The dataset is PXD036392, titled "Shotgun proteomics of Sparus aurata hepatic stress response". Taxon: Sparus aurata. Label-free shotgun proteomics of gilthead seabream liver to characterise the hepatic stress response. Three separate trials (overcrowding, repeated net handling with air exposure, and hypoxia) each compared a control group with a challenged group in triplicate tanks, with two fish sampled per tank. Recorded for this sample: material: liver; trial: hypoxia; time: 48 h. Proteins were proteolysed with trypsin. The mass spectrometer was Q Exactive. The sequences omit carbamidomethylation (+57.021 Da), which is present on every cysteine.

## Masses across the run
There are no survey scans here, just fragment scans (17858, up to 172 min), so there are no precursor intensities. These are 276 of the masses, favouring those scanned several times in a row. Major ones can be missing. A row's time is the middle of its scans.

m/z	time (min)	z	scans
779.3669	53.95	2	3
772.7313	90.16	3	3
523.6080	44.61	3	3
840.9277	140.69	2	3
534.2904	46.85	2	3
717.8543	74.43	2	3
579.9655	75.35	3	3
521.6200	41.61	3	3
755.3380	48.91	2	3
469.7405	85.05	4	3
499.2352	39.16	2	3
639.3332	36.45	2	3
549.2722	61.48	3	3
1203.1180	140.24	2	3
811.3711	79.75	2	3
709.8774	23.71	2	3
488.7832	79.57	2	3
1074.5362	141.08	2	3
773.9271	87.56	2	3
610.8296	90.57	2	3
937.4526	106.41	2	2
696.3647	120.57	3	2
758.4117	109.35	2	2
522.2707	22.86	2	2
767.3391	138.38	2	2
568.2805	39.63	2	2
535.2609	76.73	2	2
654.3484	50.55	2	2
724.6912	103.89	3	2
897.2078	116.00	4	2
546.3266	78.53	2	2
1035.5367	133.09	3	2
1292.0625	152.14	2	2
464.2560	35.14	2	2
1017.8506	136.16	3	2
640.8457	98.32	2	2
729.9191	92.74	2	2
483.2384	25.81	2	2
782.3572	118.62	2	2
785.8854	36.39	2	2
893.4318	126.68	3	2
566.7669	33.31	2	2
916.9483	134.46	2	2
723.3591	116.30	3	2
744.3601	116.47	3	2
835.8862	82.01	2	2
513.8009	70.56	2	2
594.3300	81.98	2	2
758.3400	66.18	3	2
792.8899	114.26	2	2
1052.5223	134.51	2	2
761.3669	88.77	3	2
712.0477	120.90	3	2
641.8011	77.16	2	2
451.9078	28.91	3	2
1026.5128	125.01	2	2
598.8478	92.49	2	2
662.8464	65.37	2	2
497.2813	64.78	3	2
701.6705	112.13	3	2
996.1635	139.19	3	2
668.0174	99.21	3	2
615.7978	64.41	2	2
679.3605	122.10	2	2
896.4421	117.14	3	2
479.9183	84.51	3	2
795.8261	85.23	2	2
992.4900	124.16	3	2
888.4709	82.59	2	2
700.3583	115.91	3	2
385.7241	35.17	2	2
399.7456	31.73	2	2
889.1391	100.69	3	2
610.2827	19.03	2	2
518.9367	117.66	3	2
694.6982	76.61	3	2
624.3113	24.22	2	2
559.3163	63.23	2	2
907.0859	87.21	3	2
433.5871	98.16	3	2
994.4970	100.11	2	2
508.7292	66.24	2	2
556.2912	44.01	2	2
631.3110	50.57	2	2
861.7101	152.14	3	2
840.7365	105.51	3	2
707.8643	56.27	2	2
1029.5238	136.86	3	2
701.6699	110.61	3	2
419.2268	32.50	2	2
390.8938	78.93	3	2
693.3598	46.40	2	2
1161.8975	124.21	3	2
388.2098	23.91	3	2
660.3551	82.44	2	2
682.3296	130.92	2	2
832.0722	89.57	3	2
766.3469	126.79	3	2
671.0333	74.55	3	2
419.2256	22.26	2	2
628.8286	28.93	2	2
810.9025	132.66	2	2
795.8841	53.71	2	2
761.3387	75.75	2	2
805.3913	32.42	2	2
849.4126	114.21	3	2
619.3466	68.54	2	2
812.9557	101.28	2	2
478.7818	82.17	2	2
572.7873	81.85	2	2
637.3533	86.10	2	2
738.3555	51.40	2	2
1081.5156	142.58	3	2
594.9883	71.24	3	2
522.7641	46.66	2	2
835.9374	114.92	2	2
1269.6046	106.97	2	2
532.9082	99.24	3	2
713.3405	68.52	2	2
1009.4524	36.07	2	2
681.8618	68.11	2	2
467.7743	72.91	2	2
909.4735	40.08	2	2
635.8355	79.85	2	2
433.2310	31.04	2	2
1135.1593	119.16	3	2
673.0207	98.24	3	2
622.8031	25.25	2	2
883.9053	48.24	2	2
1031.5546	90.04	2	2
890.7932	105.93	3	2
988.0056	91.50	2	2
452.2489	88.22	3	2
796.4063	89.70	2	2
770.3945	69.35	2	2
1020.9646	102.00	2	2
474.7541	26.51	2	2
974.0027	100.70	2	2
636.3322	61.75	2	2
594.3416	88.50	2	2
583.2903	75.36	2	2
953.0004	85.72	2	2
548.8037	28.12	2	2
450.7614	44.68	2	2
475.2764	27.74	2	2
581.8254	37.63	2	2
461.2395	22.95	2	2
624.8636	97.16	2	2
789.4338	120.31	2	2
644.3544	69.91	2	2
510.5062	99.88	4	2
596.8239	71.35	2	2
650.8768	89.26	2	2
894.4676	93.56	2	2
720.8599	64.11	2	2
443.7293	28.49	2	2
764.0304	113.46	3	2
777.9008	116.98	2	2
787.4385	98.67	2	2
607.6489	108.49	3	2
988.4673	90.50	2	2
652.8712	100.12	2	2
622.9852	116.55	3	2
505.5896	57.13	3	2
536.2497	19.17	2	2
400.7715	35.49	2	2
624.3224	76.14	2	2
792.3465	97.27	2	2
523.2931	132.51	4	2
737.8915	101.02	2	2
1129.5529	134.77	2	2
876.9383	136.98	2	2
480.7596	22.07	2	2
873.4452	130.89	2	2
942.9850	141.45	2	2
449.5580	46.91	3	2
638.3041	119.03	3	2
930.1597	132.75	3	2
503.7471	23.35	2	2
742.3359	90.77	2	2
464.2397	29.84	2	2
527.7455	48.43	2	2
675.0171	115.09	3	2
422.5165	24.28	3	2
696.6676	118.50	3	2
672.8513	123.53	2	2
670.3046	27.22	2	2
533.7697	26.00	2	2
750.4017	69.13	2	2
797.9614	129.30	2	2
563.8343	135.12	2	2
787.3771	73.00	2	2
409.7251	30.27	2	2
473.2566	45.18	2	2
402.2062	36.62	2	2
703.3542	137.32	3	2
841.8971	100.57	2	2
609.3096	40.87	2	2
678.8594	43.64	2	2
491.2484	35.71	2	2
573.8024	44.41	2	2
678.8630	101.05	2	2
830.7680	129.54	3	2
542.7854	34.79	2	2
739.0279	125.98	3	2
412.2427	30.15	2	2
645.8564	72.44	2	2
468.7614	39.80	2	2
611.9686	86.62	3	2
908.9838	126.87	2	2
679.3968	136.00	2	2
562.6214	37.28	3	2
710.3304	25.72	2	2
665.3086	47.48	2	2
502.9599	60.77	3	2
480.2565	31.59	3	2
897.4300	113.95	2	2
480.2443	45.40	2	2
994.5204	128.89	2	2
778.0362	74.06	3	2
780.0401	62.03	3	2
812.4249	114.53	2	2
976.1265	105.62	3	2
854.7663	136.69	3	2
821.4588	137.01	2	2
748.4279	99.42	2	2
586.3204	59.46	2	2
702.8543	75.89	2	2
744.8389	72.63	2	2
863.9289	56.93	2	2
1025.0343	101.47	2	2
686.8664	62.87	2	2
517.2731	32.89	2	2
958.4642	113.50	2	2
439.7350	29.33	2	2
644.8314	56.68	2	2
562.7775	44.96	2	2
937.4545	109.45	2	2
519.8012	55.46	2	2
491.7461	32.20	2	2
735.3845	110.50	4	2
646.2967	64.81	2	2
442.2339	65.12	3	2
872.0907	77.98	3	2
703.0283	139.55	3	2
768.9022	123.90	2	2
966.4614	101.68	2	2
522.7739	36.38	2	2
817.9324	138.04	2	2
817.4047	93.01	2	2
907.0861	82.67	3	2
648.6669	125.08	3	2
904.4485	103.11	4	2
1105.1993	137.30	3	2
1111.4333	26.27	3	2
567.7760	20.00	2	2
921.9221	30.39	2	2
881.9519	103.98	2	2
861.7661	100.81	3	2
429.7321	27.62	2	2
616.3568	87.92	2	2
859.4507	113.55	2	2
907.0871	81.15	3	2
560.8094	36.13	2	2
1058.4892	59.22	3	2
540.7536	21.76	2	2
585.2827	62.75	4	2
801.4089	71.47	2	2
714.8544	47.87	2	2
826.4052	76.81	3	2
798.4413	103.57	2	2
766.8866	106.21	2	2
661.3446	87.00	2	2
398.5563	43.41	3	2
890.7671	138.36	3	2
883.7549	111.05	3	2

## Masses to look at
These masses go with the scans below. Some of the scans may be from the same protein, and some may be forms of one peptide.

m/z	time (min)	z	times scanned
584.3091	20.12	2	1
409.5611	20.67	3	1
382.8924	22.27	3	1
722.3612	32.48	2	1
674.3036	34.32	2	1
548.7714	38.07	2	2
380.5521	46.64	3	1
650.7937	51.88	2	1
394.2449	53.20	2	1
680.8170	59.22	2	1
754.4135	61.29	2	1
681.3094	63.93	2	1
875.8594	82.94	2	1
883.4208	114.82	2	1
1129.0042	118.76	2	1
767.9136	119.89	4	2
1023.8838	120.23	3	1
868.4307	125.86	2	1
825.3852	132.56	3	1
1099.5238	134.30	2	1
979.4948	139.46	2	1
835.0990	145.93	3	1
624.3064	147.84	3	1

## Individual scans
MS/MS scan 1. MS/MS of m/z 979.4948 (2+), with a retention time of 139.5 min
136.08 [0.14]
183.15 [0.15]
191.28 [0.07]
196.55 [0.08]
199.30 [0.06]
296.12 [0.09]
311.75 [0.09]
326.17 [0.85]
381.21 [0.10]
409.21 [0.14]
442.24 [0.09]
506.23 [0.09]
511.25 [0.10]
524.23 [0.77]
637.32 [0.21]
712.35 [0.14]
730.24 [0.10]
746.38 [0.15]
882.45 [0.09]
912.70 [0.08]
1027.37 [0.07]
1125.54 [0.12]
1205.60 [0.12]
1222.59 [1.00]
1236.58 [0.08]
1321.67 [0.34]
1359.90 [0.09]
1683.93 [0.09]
Proposed peptides:
- [-17.0265]-QSPIDIVPNEAVYDSSLK: 90%
From: Carbonic anhydrase (cahz, A0A671VMP8)
Peak assignments:
  712.35 y6
  882.45 y8
  1125.54 y10
  1222.59 y11
  1321.67 y12
  296.12 b3
  409.21 b4
  524.23 b5
  637.32 b6
  506.23 b5-H2O
  381.21 a4
  326.17 internal PID
  511.25 internal PNEAV
  136.08 Imm-Y

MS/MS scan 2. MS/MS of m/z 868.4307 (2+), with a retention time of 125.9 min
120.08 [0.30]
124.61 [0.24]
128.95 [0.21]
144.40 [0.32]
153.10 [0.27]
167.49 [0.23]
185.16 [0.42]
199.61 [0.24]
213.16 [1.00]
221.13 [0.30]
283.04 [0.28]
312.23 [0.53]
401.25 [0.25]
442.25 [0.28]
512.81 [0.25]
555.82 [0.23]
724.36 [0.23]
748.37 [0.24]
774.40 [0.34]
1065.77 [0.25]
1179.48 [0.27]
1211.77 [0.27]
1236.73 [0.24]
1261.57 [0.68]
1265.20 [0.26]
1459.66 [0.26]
Proposed peptides:
- VLVYPMDGSPWVNMK: 90%
From: Uncharacterized protein (A0A671VJU6)
Peak assignments:
  774.40 y6
  1261.57 y11
  213.16 b2
  312.23 b3
  185.16 a2

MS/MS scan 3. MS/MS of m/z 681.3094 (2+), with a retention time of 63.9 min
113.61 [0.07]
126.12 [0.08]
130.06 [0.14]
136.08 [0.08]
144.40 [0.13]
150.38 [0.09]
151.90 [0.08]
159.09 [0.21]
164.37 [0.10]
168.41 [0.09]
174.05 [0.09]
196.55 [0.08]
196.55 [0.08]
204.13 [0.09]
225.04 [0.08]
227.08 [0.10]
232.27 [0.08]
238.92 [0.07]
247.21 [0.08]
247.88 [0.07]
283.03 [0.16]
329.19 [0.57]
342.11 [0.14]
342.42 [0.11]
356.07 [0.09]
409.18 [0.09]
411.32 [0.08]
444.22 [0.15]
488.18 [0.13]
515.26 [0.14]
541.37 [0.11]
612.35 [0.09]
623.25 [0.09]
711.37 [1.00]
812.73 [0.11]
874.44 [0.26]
Proposed peptides:
- WGDEYPVAN[+0.9840]GPR: 90%
From: Carbonic anhydrase (cahz, A0A671VMP8)
Peak assignments:
  329.19 y3
  444.22 y4
  515.26 y5
  711.37 y7
  874.44 y8
  488.18 b4
  136.08 Imm-Y
  159.09 Imm-W

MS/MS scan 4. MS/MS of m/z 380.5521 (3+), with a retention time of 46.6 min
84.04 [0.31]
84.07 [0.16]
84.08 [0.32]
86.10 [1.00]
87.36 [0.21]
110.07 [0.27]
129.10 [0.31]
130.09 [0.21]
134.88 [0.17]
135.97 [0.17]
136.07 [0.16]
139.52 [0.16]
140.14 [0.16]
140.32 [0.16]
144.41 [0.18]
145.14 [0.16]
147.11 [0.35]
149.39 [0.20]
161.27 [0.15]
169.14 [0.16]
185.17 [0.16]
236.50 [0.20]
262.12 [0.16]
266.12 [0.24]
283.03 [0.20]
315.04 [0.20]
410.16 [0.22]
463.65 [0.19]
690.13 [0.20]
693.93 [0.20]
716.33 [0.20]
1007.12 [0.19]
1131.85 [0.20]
Proposed peptides: none found

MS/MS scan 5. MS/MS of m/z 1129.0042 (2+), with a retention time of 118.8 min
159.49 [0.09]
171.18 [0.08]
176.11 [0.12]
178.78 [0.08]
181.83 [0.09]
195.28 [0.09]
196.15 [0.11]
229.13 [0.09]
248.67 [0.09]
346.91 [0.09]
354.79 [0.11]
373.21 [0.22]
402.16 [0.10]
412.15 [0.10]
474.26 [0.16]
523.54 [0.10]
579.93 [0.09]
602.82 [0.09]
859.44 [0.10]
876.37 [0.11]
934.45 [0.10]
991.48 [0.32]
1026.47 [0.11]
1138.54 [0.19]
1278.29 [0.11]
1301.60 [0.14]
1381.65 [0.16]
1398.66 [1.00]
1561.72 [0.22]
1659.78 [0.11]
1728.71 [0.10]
Proposed peptides:
- FTSGSSEYPYFGTMLDTPEK: 90%
From: Transferrin receptor protein 1 (LOC115573414, A0A671UQF5)
Peak assignments:
  373.21 y3
  474.26 y4
  934.45 y8
  991.48 y9
  1138.54 y10
  1301.60 y11
  1398.66 y12
  1561.72 y13

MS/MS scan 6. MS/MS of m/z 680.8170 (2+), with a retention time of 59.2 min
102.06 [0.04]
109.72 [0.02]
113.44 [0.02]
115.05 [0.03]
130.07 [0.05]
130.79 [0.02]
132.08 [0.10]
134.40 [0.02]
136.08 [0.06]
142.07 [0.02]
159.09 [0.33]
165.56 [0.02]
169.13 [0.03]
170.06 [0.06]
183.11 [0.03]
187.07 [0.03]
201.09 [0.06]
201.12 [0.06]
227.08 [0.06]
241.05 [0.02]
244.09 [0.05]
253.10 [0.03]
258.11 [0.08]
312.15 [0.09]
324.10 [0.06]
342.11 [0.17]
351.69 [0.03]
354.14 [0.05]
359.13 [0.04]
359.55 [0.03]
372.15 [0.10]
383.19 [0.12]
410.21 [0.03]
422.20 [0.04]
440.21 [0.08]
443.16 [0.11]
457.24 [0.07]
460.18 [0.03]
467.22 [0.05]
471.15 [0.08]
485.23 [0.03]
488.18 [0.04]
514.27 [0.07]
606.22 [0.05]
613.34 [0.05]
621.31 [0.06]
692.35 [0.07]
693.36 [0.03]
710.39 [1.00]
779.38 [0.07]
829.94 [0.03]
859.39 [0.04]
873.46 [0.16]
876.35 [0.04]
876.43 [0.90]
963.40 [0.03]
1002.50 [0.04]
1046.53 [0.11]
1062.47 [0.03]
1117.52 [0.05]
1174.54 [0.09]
Against scan 3, the neutral mass is about 0.98 Da lighter. Shared peaks include that scan's b4. Shifted by that mass: that scan's y5 to 514.27, y7 to 710.39, y8 to 873.46.
Proposed peptides:
- WGDEYPVANGPR: 99%
From: Carbonic anhydrase (cahz, A0A671VMP8)
Peak assignments:
  514.27 y5
  613.34 y6
  710.39 y7
  873.46 y8
  1002.50 y9
  1117.52 y10
  1174.54 y11
  359.13 b3
  488.18 b4
  693.36 y7-NH3
  460.18 a4
  102.06 Imm-E
  136.08 Imm-Y
  159.09 Imm-W
Likely also present: GGEAGLPSAAGGFGGR (2+, m/z 680.83): b2 115.05, b3 244.09, b5 372.15, b6 485.23, y7 621.31, y8 692.35, y9 779.38, y10 876.43, y12 1046.53

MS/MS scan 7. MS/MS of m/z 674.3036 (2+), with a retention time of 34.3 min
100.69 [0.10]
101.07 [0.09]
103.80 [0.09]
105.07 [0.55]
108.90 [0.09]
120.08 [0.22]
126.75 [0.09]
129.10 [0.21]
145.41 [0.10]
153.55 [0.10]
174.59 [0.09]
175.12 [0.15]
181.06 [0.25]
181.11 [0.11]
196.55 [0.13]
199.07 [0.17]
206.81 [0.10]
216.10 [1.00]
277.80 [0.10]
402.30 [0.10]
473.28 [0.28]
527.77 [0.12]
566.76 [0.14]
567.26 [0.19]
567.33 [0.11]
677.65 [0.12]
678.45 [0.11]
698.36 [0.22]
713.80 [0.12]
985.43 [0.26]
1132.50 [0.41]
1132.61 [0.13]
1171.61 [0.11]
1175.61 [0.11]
Proposed peptides:
- SQFGDDMTYKR: 99%
From: UDP-glucuronosyltransferase (UGT1A1, A0A671XNX3)
Peak assignments:
  175.12 y1
  567.33 y4
  698.36 y5
  985.43 y8
  1132.50 y9
  566.76 y9²⁺
  216.10 b2
  199.07 b2-NH3
  101.07 Imm-Q
  120.08 Imm-F
  567.26 y9²⁺ 13C

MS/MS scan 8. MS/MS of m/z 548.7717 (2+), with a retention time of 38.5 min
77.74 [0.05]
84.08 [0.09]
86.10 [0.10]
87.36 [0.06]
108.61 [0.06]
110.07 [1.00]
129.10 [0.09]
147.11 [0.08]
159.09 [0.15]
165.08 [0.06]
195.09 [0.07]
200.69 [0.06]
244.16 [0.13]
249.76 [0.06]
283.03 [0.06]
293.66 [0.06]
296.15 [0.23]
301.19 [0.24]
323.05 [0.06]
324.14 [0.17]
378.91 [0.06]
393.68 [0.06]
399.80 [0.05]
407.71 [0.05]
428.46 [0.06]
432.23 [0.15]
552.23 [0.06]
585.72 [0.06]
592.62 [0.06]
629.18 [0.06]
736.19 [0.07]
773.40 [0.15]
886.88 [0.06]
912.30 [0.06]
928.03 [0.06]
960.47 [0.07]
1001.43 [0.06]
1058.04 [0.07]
Proposed peptides:
- HWGGNIMGPK: 99%
From: 60S ribosomal protein L7a (RPL7A, A0A671W8S7)
Peak assignments:
  147.11 y1
  244.16 y2
  301.19 y3
  432.23 y4
  773.40 y8
  324.14 b2
  552.23 b5
  129.10 y1-H2O
  296.15 a2
  84.08 Imm-K-NH3
  86.10 Imm-L/I
  110.07 Imm-H
  159.09 Imm-W

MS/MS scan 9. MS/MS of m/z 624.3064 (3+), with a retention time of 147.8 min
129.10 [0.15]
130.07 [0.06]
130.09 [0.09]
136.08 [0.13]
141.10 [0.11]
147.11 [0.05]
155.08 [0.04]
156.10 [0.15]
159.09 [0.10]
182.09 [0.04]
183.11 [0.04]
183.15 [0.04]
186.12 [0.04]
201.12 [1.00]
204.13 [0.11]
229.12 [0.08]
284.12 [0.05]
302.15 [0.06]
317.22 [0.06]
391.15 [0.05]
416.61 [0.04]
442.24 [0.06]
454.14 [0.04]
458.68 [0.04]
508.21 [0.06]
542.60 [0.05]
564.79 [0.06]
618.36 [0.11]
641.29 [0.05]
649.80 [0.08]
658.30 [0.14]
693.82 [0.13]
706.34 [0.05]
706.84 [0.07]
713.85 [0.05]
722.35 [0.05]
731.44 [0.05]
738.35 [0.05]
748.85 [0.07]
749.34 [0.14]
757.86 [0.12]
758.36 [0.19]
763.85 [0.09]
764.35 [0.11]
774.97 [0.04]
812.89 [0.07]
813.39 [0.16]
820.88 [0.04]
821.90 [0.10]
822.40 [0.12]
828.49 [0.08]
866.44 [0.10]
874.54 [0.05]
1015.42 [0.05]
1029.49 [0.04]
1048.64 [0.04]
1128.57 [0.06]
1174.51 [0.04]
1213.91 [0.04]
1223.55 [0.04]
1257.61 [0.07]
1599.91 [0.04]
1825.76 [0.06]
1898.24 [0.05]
Proposed peptides: no confident match

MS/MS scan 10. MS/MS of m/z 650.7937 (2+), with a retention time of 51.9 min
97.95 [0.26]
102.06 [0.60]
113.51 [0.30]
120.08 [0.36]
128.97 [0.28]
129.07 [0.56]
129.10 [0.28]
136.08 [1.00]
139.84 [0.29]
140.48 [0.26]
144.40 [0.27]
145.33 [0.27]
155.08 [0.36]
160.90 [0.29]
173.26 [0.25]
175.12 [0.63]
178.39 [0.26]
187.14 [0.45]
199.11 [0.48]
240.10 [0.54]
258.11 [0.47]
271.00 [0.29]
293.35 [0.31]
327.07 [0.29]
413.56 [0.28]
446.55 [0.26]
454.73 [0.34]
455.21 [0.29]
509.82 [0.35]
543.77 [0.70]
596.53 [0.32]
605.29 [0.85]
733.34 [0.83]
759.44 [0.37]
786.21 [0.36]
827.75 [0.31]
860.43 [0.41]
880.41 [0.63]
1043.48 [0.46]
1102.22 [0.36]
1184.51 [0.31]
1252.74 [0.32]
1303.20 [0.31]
Proposed peptides:
- EQYFQSVEDR: 99%
From: Succinate dehydrogenase [ubiquinone] iron-sulfur subunit, mitochondrial (SDHB, A0A671VKF0)
Peak assignments:
  175.12 y1
  605.29 y5
  733.34 y6
  880.41 y7
  1043.48 y8
  258.11 b2
  240.10 b2-H2O
  102.06 a1
  120.08 Imm-F
  136.08 Imm-Y

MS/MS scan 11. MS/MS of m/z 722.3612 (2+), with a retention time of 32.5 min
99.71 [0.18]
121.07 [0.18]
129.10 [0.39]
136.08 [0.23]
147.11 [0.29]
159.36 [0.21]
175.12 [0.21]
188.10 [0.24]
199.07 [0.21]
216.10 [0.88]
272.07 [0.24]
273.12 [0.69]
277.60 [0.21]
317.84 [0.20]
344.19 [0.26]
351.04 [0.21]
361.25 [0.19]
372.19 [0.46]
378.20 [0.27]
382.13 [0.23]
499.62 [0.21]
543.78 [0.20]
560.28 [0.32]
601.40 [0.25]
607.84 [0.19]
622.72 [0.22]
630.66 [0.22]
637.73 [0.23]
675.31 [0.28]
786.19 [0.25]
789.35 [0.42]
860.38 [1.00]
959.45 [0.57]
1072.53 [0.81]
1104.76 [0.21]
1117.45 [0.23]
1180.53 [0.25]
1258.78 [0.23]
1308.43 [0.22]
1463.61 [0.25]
Proposed peptides:
- NTGVIVANDANAER: 99%
From: NOP2 nucleolar protein homolog (yeast) (NOP2, A0A671WIP9)
Peak assignments:
  175.12 y1
  560.28 y5
  675.31 y6
  789.35 y7
  860.38 y8
  959.45 y9
  1072.53 y10
  216.10 b2
  273.12 b3
  372.19 b4
  199.07 b2-NH3
  188.10 a2
  344.19 a4

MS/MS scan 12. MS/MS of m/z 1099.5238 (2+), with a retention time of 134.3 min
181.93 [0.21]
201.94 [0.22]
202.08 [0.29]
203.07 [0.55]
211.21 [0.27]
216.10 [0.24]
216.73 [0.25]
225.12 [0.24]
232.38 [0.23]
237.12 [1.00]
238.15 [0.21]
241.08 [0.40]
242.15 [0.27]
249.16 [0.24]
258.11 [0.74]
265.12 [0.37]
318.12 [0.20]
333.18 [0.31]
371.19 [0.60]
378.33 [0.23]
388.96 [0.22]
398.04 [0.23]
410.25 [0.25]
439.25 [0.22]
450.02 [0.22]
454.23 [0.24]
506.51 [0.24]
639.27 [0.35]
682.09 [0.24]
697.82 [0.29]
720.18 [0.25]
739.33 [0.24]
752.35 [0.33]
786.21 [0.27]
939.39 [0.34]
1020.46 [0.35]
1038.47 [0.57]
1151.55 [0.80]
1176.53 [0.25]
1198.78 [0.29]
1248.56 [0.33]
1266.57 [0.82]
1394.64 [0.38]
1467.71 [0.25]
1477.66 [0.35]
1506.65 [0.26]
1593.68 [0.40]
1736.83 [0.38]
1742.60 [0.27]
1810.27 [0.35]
Proposed peptides:
- EENLGMHQVLDQTLQELNS: 90%
From: Tropomyosin 4a (TPM4, A0A671VHR7)
Peak assignments:
  333.18 y3
  939.39 b8
  1038.47 b9
  1151.55 b10
  1266.57 b11
  1394.64 b12
  697.82 b12²⁺
  1736.83 b15
  202.08 y2-H2O
  203.07 y2-NH3
  241.08 b2-H2O
  1020.46 b9-H2O
  1248.56 b11-H2O
  1477.66 b13-H2O
  739.33 b13-H2O²⁺
  371.19 internal LQE

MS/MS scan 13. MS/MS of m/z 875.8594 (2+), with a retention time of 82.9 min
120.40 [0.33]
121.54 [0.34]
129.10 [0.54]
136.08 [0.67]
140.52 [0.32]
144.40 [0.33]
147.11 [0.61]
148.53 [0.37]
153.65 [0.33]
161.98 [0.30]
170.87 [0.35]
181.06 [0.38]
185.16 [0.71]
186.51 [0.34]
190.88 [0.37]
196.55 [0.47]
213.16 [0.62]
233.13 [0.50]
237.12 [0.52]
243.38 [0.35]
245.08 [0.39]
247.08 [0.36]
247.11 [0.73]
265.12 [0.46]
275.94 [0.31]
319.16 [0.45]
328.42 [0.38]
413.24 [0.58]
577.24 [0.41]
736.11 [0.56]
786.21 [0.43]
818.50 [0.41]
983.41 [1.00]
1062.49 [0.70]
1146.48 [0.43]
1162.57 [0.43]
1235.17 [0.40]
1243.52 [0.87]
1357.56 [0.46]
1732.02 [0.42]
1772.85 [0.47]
Proposed peptides:
- YTENPYGWYEEGDK: 90%
From: Sushi domain-containing protein (A0A671UK80)
Peak assignments:
  147.11 y1
  319.16 y3
  577.24 y5
  983.41 y8
  1146.48 y9
  1243.52 y10
  1357.56 y11
  265.12 b2
  129.10 y1-H2O
  247.11 b2-H2O
  237.12 a2
  136.08 Imm-Y

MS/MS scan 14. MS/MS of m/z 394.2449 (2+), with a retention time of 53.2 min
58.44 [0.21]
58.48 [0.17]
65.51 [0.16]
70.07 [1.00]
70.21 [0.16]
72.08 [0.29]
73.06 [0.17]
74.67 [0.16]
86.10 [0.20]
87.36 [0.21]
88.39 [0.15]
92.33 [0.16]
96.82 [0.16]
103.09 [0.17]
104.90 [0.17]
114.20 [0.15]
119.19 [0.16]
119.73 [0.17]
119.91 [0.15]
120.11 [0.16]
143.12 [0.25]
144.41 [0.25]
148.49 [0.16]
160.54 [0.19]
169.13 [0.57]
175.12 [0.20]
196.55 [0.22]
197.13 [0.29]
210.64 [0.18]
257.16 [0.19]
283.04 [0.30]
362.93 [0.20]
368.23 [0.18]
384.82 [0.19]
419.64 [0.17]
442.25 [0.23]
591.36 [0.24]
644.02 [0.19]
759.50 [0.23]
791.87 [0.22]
Proposed peptides:
- VPVVAFR: 70%
From: Microtubule-associated protein 7a (map7b, A0A671WA79), if the peptide is right
Peak assignments:
  175.12 y1
  591.36 y5
  197.13 b2
  169.13 a2
  70.07 Imm-P
  72.08 Imm-V

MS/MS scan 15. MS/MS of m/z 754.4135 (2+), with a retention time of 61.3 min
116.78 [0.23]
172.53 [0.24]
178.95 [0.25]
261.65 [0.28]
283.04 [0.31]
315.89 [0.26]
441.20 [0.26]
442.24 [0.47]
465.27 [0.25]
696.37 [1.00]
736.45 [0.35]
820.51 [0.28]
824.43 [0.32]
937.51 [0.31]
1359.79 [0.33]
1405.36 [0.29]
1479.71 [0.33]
Proposed peptides:
- QTEVLLQPNPNVR: 90%
From: Endophilin-B1 (SH3GLB1, A0A671UJG0)
Peak assignments:
  696.37 y6
  824.43 y7
  937.51 y8
  441.20 b4-NH3

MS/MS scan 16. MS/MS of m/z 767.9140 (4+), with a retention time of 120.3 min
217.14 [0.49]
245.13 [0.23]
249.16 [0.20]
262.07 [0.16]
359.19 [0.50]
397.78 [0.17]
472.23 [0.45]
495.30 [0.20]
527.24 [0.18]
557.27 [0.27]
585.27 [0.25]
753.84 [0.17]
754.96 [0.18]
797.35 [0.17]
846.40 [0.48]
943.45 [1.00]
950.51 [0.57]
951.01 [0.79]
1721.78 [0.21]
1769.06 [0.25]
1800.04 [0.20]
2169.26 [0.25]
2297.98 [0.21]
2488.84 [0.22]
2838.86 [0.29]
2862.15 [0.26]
Proposed peptides:
- LMANPNHLSTLVNRPALGILPPENFPDK: 60%
From: 4-aminobutyrate aminotransferase, mitochondrial (ABAT, A0A671UYV3), if the peptide is right
Peak assignments:
  359.19 y3
  846.40 y7
  943.45 y8
  472.23 y8²⁺
  245.13 b2
  950.51 b18²⁺
  217.14 a2
  585.27 internal PPENF
  951.01 b18²⁺ 13C

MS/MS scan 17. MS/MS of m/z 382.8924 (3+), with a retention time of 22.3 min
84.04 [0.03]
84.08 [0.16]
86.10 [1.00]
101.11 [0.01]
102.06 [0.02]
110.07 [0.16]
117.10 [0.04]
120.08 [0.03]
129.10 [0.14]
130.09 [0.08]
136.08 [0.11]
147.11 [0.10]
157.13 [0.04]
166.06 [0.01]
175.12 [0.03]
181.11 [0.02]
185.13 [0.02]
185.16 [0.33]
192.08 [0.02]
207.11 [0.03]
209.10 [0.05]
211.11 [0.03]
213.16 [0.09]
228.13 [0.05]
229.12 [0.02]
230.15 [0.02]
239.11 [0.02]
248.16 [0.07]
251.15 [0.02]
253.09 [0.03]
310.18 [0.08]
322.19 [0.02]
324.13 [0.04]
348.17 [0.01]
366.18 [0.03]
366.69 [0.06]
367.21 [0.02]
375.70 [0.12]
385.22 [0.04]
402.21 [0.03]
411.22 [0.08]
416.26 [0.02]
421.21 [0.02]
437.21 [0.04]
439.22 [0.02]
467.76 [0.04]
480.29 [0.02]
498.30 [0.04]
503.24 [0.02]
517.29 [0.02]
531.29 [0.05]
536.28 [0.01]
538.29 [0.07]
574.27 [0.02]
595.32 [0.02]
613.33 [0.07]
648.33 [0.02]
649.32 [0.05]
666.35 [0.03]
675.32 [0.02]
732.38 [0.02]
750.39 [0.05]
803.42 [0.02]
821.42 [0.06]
Proposed peptides:
- IVIAHDIHTK: 99%
From: N-acetyltaurine hydrolase (PTER, A0A671VWX0)
Peak assignments:
  147.11 y1
  248.16 y2
  385.22 y3
  498.30 y4
  613.33 y5
  750.39 y6
  375.70 y6²⁺
  821.42 y7
  411.22 y7²⁺
  467.76 y8²⁺
  517.29 y9²⁺
  213.16 b2
  129.10 y1-H2O
  130.09 y1-NH3
  230.15 y2-H2O
  367.21 y3-H2O
  480.29 y4-H2O
  595.32 y5-H2O
  732.38 y6-H2O
  366.69 y6-H2O²⁺
  803.42 y7-H2O
  402.21 y7-H2O²⁺
  185.16 a2
  157.13 internal IA-CO
  181.11 internal AH-CO
  185.13 internal IA
  209.10 internal AH
  229.12 internal DI
  239.11 internal HT
  251.15 internal IH
  253.09 internal HD
  322.19 internal IAH
  324.13 internal AHD
  366.18 internal HDI
  437.21 internal IAHD
  503.24 internal HDIH
  84.08 Imm-K-NH3
  86.10 Imm-L/I
  101.11 Imm-K
  110.07 Imm-H

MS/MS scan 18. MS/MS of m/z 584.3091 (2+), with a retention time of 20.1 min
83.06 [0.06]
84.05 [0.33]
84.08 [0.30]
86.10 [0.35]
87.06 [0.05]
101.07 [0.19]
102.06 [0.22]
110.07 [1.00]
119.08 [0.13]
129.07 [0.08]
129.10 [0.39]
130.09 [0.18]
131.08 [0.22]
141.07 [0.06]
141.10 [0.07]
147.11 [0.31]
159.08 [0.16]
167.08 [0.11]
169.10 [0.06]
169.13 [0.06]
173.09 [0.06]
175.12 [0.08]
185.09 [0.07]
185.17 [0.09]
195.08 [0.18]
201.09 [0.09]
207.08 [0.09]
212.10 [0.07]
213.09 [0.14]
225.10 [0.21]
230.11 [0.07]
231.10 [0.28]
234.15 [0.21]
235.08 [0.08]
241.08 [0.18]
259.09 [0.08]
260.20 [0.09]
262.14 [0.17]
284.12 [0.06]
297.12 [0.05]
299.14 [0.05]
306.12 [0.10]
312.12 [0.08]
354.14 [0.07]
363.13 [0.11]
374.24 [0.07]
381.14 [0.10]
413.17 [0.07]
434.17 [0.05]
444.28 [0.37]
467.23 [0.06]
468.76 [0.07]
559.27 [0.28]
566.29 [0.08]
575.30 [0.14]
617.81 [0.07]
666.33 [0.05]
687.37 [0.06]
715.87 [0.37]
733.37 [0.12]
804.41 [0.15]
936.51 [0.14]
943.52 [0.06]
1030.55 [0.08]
Proposed peptides:
- HSEIQQANLK: 99%
From: Coatomer subunit beta' (COPB2, A0A671Z3D3)
Peak assignments:
  147.11 y1
  260.20 y2
  374.24 y3
  943.52 y8
  1030.55 y9
  225.10 b2
  354.14 b3
  467.23 b4
  129.10 y1-H2O
  130.09 y1-NH3
  575.30 prec-H2O²⁺
  84.05 Imm-E-H2O
  84.08 Imm-K-NH3
  86.10 Imm-L/I
  87.06 Imm-N
  101.07 Imm-Q
  102.06 Imm-E
  110.07 Imm-H

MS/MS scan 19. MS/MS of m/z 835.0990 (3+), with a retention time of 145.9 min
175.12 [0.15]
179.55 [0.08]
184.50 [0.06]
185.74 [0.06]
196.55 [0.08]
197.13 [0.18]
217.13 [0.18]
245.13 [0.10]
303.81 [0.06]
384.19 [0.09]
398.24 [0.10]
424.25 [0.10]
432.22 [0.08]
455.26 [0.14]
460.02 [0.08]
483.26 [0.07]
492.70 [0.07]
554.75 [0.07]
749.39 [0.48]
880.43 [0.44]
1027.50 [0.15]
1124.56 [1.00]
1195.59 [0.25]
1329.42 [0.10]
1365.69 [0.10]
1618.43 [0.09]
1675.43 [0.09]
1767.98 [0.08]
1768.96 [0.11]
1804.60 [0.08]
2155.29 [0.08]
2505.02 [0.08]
Proposed peptides:
- ATNPVIMVGPGTGIAPFMGFIQER: 90%
From: NADPH--cytochrome P450 reductase (POR, A0A671WZZ0)
Peak assignments:
  175.12 y1
  432.22 y3
  749.39 y6
  880.43 y7
  1027.50 y8
  1124.56 y9
  1365.69 y12
  384.19 b4
  483.26 b5
  455.26 a5
  197.13 internal PV
  217.13 internal PF-CO
  245.13 internal PF
  424.25 internal NPVI

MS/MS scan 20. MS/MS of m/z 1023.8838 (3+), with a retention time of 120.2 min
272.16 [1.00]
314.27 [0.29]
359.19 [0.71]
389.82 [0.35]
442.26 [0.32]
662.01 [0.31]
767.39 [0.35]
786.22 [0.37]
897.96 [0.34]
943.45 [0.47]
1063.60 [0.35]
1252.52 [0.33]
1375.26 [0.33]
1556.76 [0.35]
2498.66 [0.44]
Proposed peptides:
- LMANPNHLSTLVNRPALGILPPENFPDK picked at isotope +1: 60%
From: 4-aminobutyrate aminotransferase, mitochondrial (ABAT, A0A671UYV3), if the peptide is right
Peak assignments:
  359.19 y3
  943.45 y8
  1063.60 b20²⁺

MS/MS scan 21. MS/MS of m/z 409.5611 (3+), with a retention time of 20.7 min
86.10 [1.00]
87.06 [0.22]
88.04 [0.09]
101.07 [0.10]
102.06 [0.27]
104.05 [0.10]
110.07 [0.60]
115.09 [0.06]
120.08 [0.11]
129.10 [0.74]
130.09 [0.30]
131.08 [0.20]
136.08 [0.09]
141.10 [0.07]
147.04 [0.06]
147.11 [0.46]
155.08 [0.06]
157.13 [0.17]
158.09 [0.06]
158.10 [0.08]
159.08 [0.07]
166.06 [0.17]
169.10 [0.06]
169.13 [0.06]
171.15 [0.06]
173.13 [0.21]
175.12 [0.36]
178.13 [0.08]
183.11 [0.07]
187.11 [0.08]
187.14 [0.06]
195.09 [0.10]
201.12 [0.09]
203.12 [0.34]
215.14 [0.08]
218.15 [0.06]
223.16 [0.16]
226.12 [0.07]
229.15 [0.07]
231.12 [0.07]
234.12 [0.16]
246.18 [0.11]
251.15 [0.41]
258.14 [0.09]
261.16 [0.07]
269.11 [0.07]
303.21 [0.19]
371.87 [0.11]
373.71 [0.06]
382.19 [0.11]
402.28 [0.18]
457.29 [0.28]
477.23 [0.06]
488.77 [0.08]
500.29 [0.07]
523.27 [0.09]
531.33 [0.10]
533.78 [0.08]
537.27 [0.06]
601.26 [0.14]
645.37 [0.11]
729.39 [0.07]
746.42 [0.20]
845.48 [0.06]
Proposed peptides:
- LHMVTNEVKR: 99%
From: ATP synthase subunit b (ATP5PB, A0A671TKW0)
Peak assignments:
  175.12 y1
  303.21 y2
  402.28 y3
  531.33 y4
  645.37 y5
  746.42 y6
  373.71 y6²⁺
  845.48 y7
  488.77 y8²⁺
  371.87 y9³⁺
  251.15 b2
  382.19 b3
  158.09 y1-NH3
  729.39 y6-NH3
  223.16 a2
  86.10 Imm-L/I
  87.06 Imm-N
  102.06 Imm-E
  104.05 Imm-M
  110.07 Imm-H

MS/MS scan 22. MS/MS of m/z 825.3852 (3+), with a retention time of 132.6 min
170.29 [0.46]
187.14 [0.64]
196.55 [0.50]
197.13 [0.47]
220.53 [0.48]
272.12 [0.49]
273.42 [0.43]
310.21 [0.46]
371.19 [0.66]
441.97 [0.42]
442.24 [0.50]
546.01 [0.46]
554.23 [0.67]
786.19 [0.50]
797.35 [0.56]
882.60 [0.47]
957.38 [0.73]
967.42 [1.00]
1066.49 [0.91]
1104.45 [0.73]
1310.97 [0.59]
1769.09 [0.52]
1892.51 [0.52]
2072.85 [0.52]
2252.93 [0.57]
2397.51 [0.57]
Proposed peptides:
- QLGEIQNVGAVNFFCNYEESR: 60%
From: 4-aminobutyrate aminotransferase, mitochondrial (ABAT, A0A671UYV3), if the peptide is right
Peak assignments:
  797.35 y6
  957.38 y7
  1104.45 y8
  967.42 y16²⁺
  371.19 internal EIQ

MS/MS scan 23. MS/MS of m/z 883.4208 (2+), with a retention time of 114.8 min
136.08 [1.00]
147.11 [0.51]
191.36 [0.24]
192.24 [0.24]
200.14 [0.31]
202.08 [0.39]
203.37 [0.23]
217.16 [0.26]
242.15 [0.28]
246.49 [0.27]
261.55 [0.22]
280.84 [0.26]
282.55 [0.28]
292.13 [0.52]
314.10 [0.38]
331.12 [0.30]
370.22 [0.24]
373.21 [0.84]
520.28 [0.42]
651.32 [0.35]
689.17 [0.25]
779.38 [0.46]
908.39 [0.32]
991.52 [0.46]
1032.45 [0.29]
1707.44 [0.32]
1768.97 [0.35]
Proposed peptides:
- SNESDLEVIQMFPEK: 99%
From: Apoptosis-inducing factor 1, mitochondrial (AIFM1, A0A671W916)
Peak assignments:
  147.11 y1
  373.21 y3
  520.28 y4
  651.32 y5
  779.38 y6
  991.52 y8
  202.08 b2
  331.12 b3
  314.10 b3-NH3
  242.15 internal IQ

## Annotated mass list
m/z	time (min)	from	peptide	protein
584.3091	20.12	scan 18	HSEIQQANLK	COPB2
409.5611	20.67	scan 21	LHMVTNEVKR	ATP5PB
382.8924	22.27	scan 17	IVIAHDIHTK	PTER
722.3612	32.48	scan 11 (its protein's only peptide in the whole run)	NTGVIVANDANAER	NOP2 (rests on one peptide)
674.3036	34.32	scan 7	SQFGDDMTYKR	UGT1A1
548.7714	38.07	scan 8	HWGGNIMGPK	RPL7A
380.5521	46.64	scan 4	not assigned	-
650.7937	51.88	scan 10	EQYFQSVEDR	SDHB
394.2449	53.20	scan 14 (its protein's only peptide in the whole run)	VPVVAFR (uncertain)	map7b, if the peptide is right (rests on one peptide)
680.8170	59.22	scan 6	WGDEYPVANGPR	cahz
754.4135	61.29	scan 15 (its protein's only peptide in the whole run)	QTEVLLQPNPNVR	SH3GLB1 (rests on one peptide)
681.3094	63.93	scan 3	WGDEYPVAN[+0.9840]GPR	cahz
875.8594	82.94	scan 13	YTENPYGWYEEGDK	Sushi domain-containing protein (A0A671UK80)
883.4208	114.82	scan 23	SNESDLEVIQMFPEK	AIFM1
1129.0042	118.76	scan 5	FTSGSSEYPYFGTMLDTPEK	Transferrin receptor protein 1 (A0A671UQF5)
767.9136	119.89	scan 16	LMANPNHLSTLVNRPALGILPPENFPDK (uncertain)	ABAT, if the peptide is right
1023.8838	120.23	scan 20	LMANPNHLSTLVNRPALGILPPENFPDK picked at isotope +1 (uncertain)	ABAT, if the peptide is right
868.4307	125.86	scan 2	VLVYPMDGSPWVNMK	Uncharacterized protein (A0A671VJU6)
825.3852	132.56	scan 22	QLGEIQNVGAVNFFCNYEESR (uncertain)	ABAT, if the peptide is right
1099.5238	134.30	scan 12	EENLGMHQVLDQTLQELNS	TPM4
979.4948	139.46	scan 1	[-17.0265]-QSPIDIVPNEAVYDSSLK	cahz
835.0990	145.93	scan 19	ATNPVIMVGPGTGIAPFMGFIQER	POR
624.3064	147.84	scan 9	not assigned	-

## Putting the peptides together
- Scans 1, 3 and 6: 2 peptides of Carbonic anhydrase (cahz, A0A671VMP8). These scans cover residues 16-45 of its 273 residues.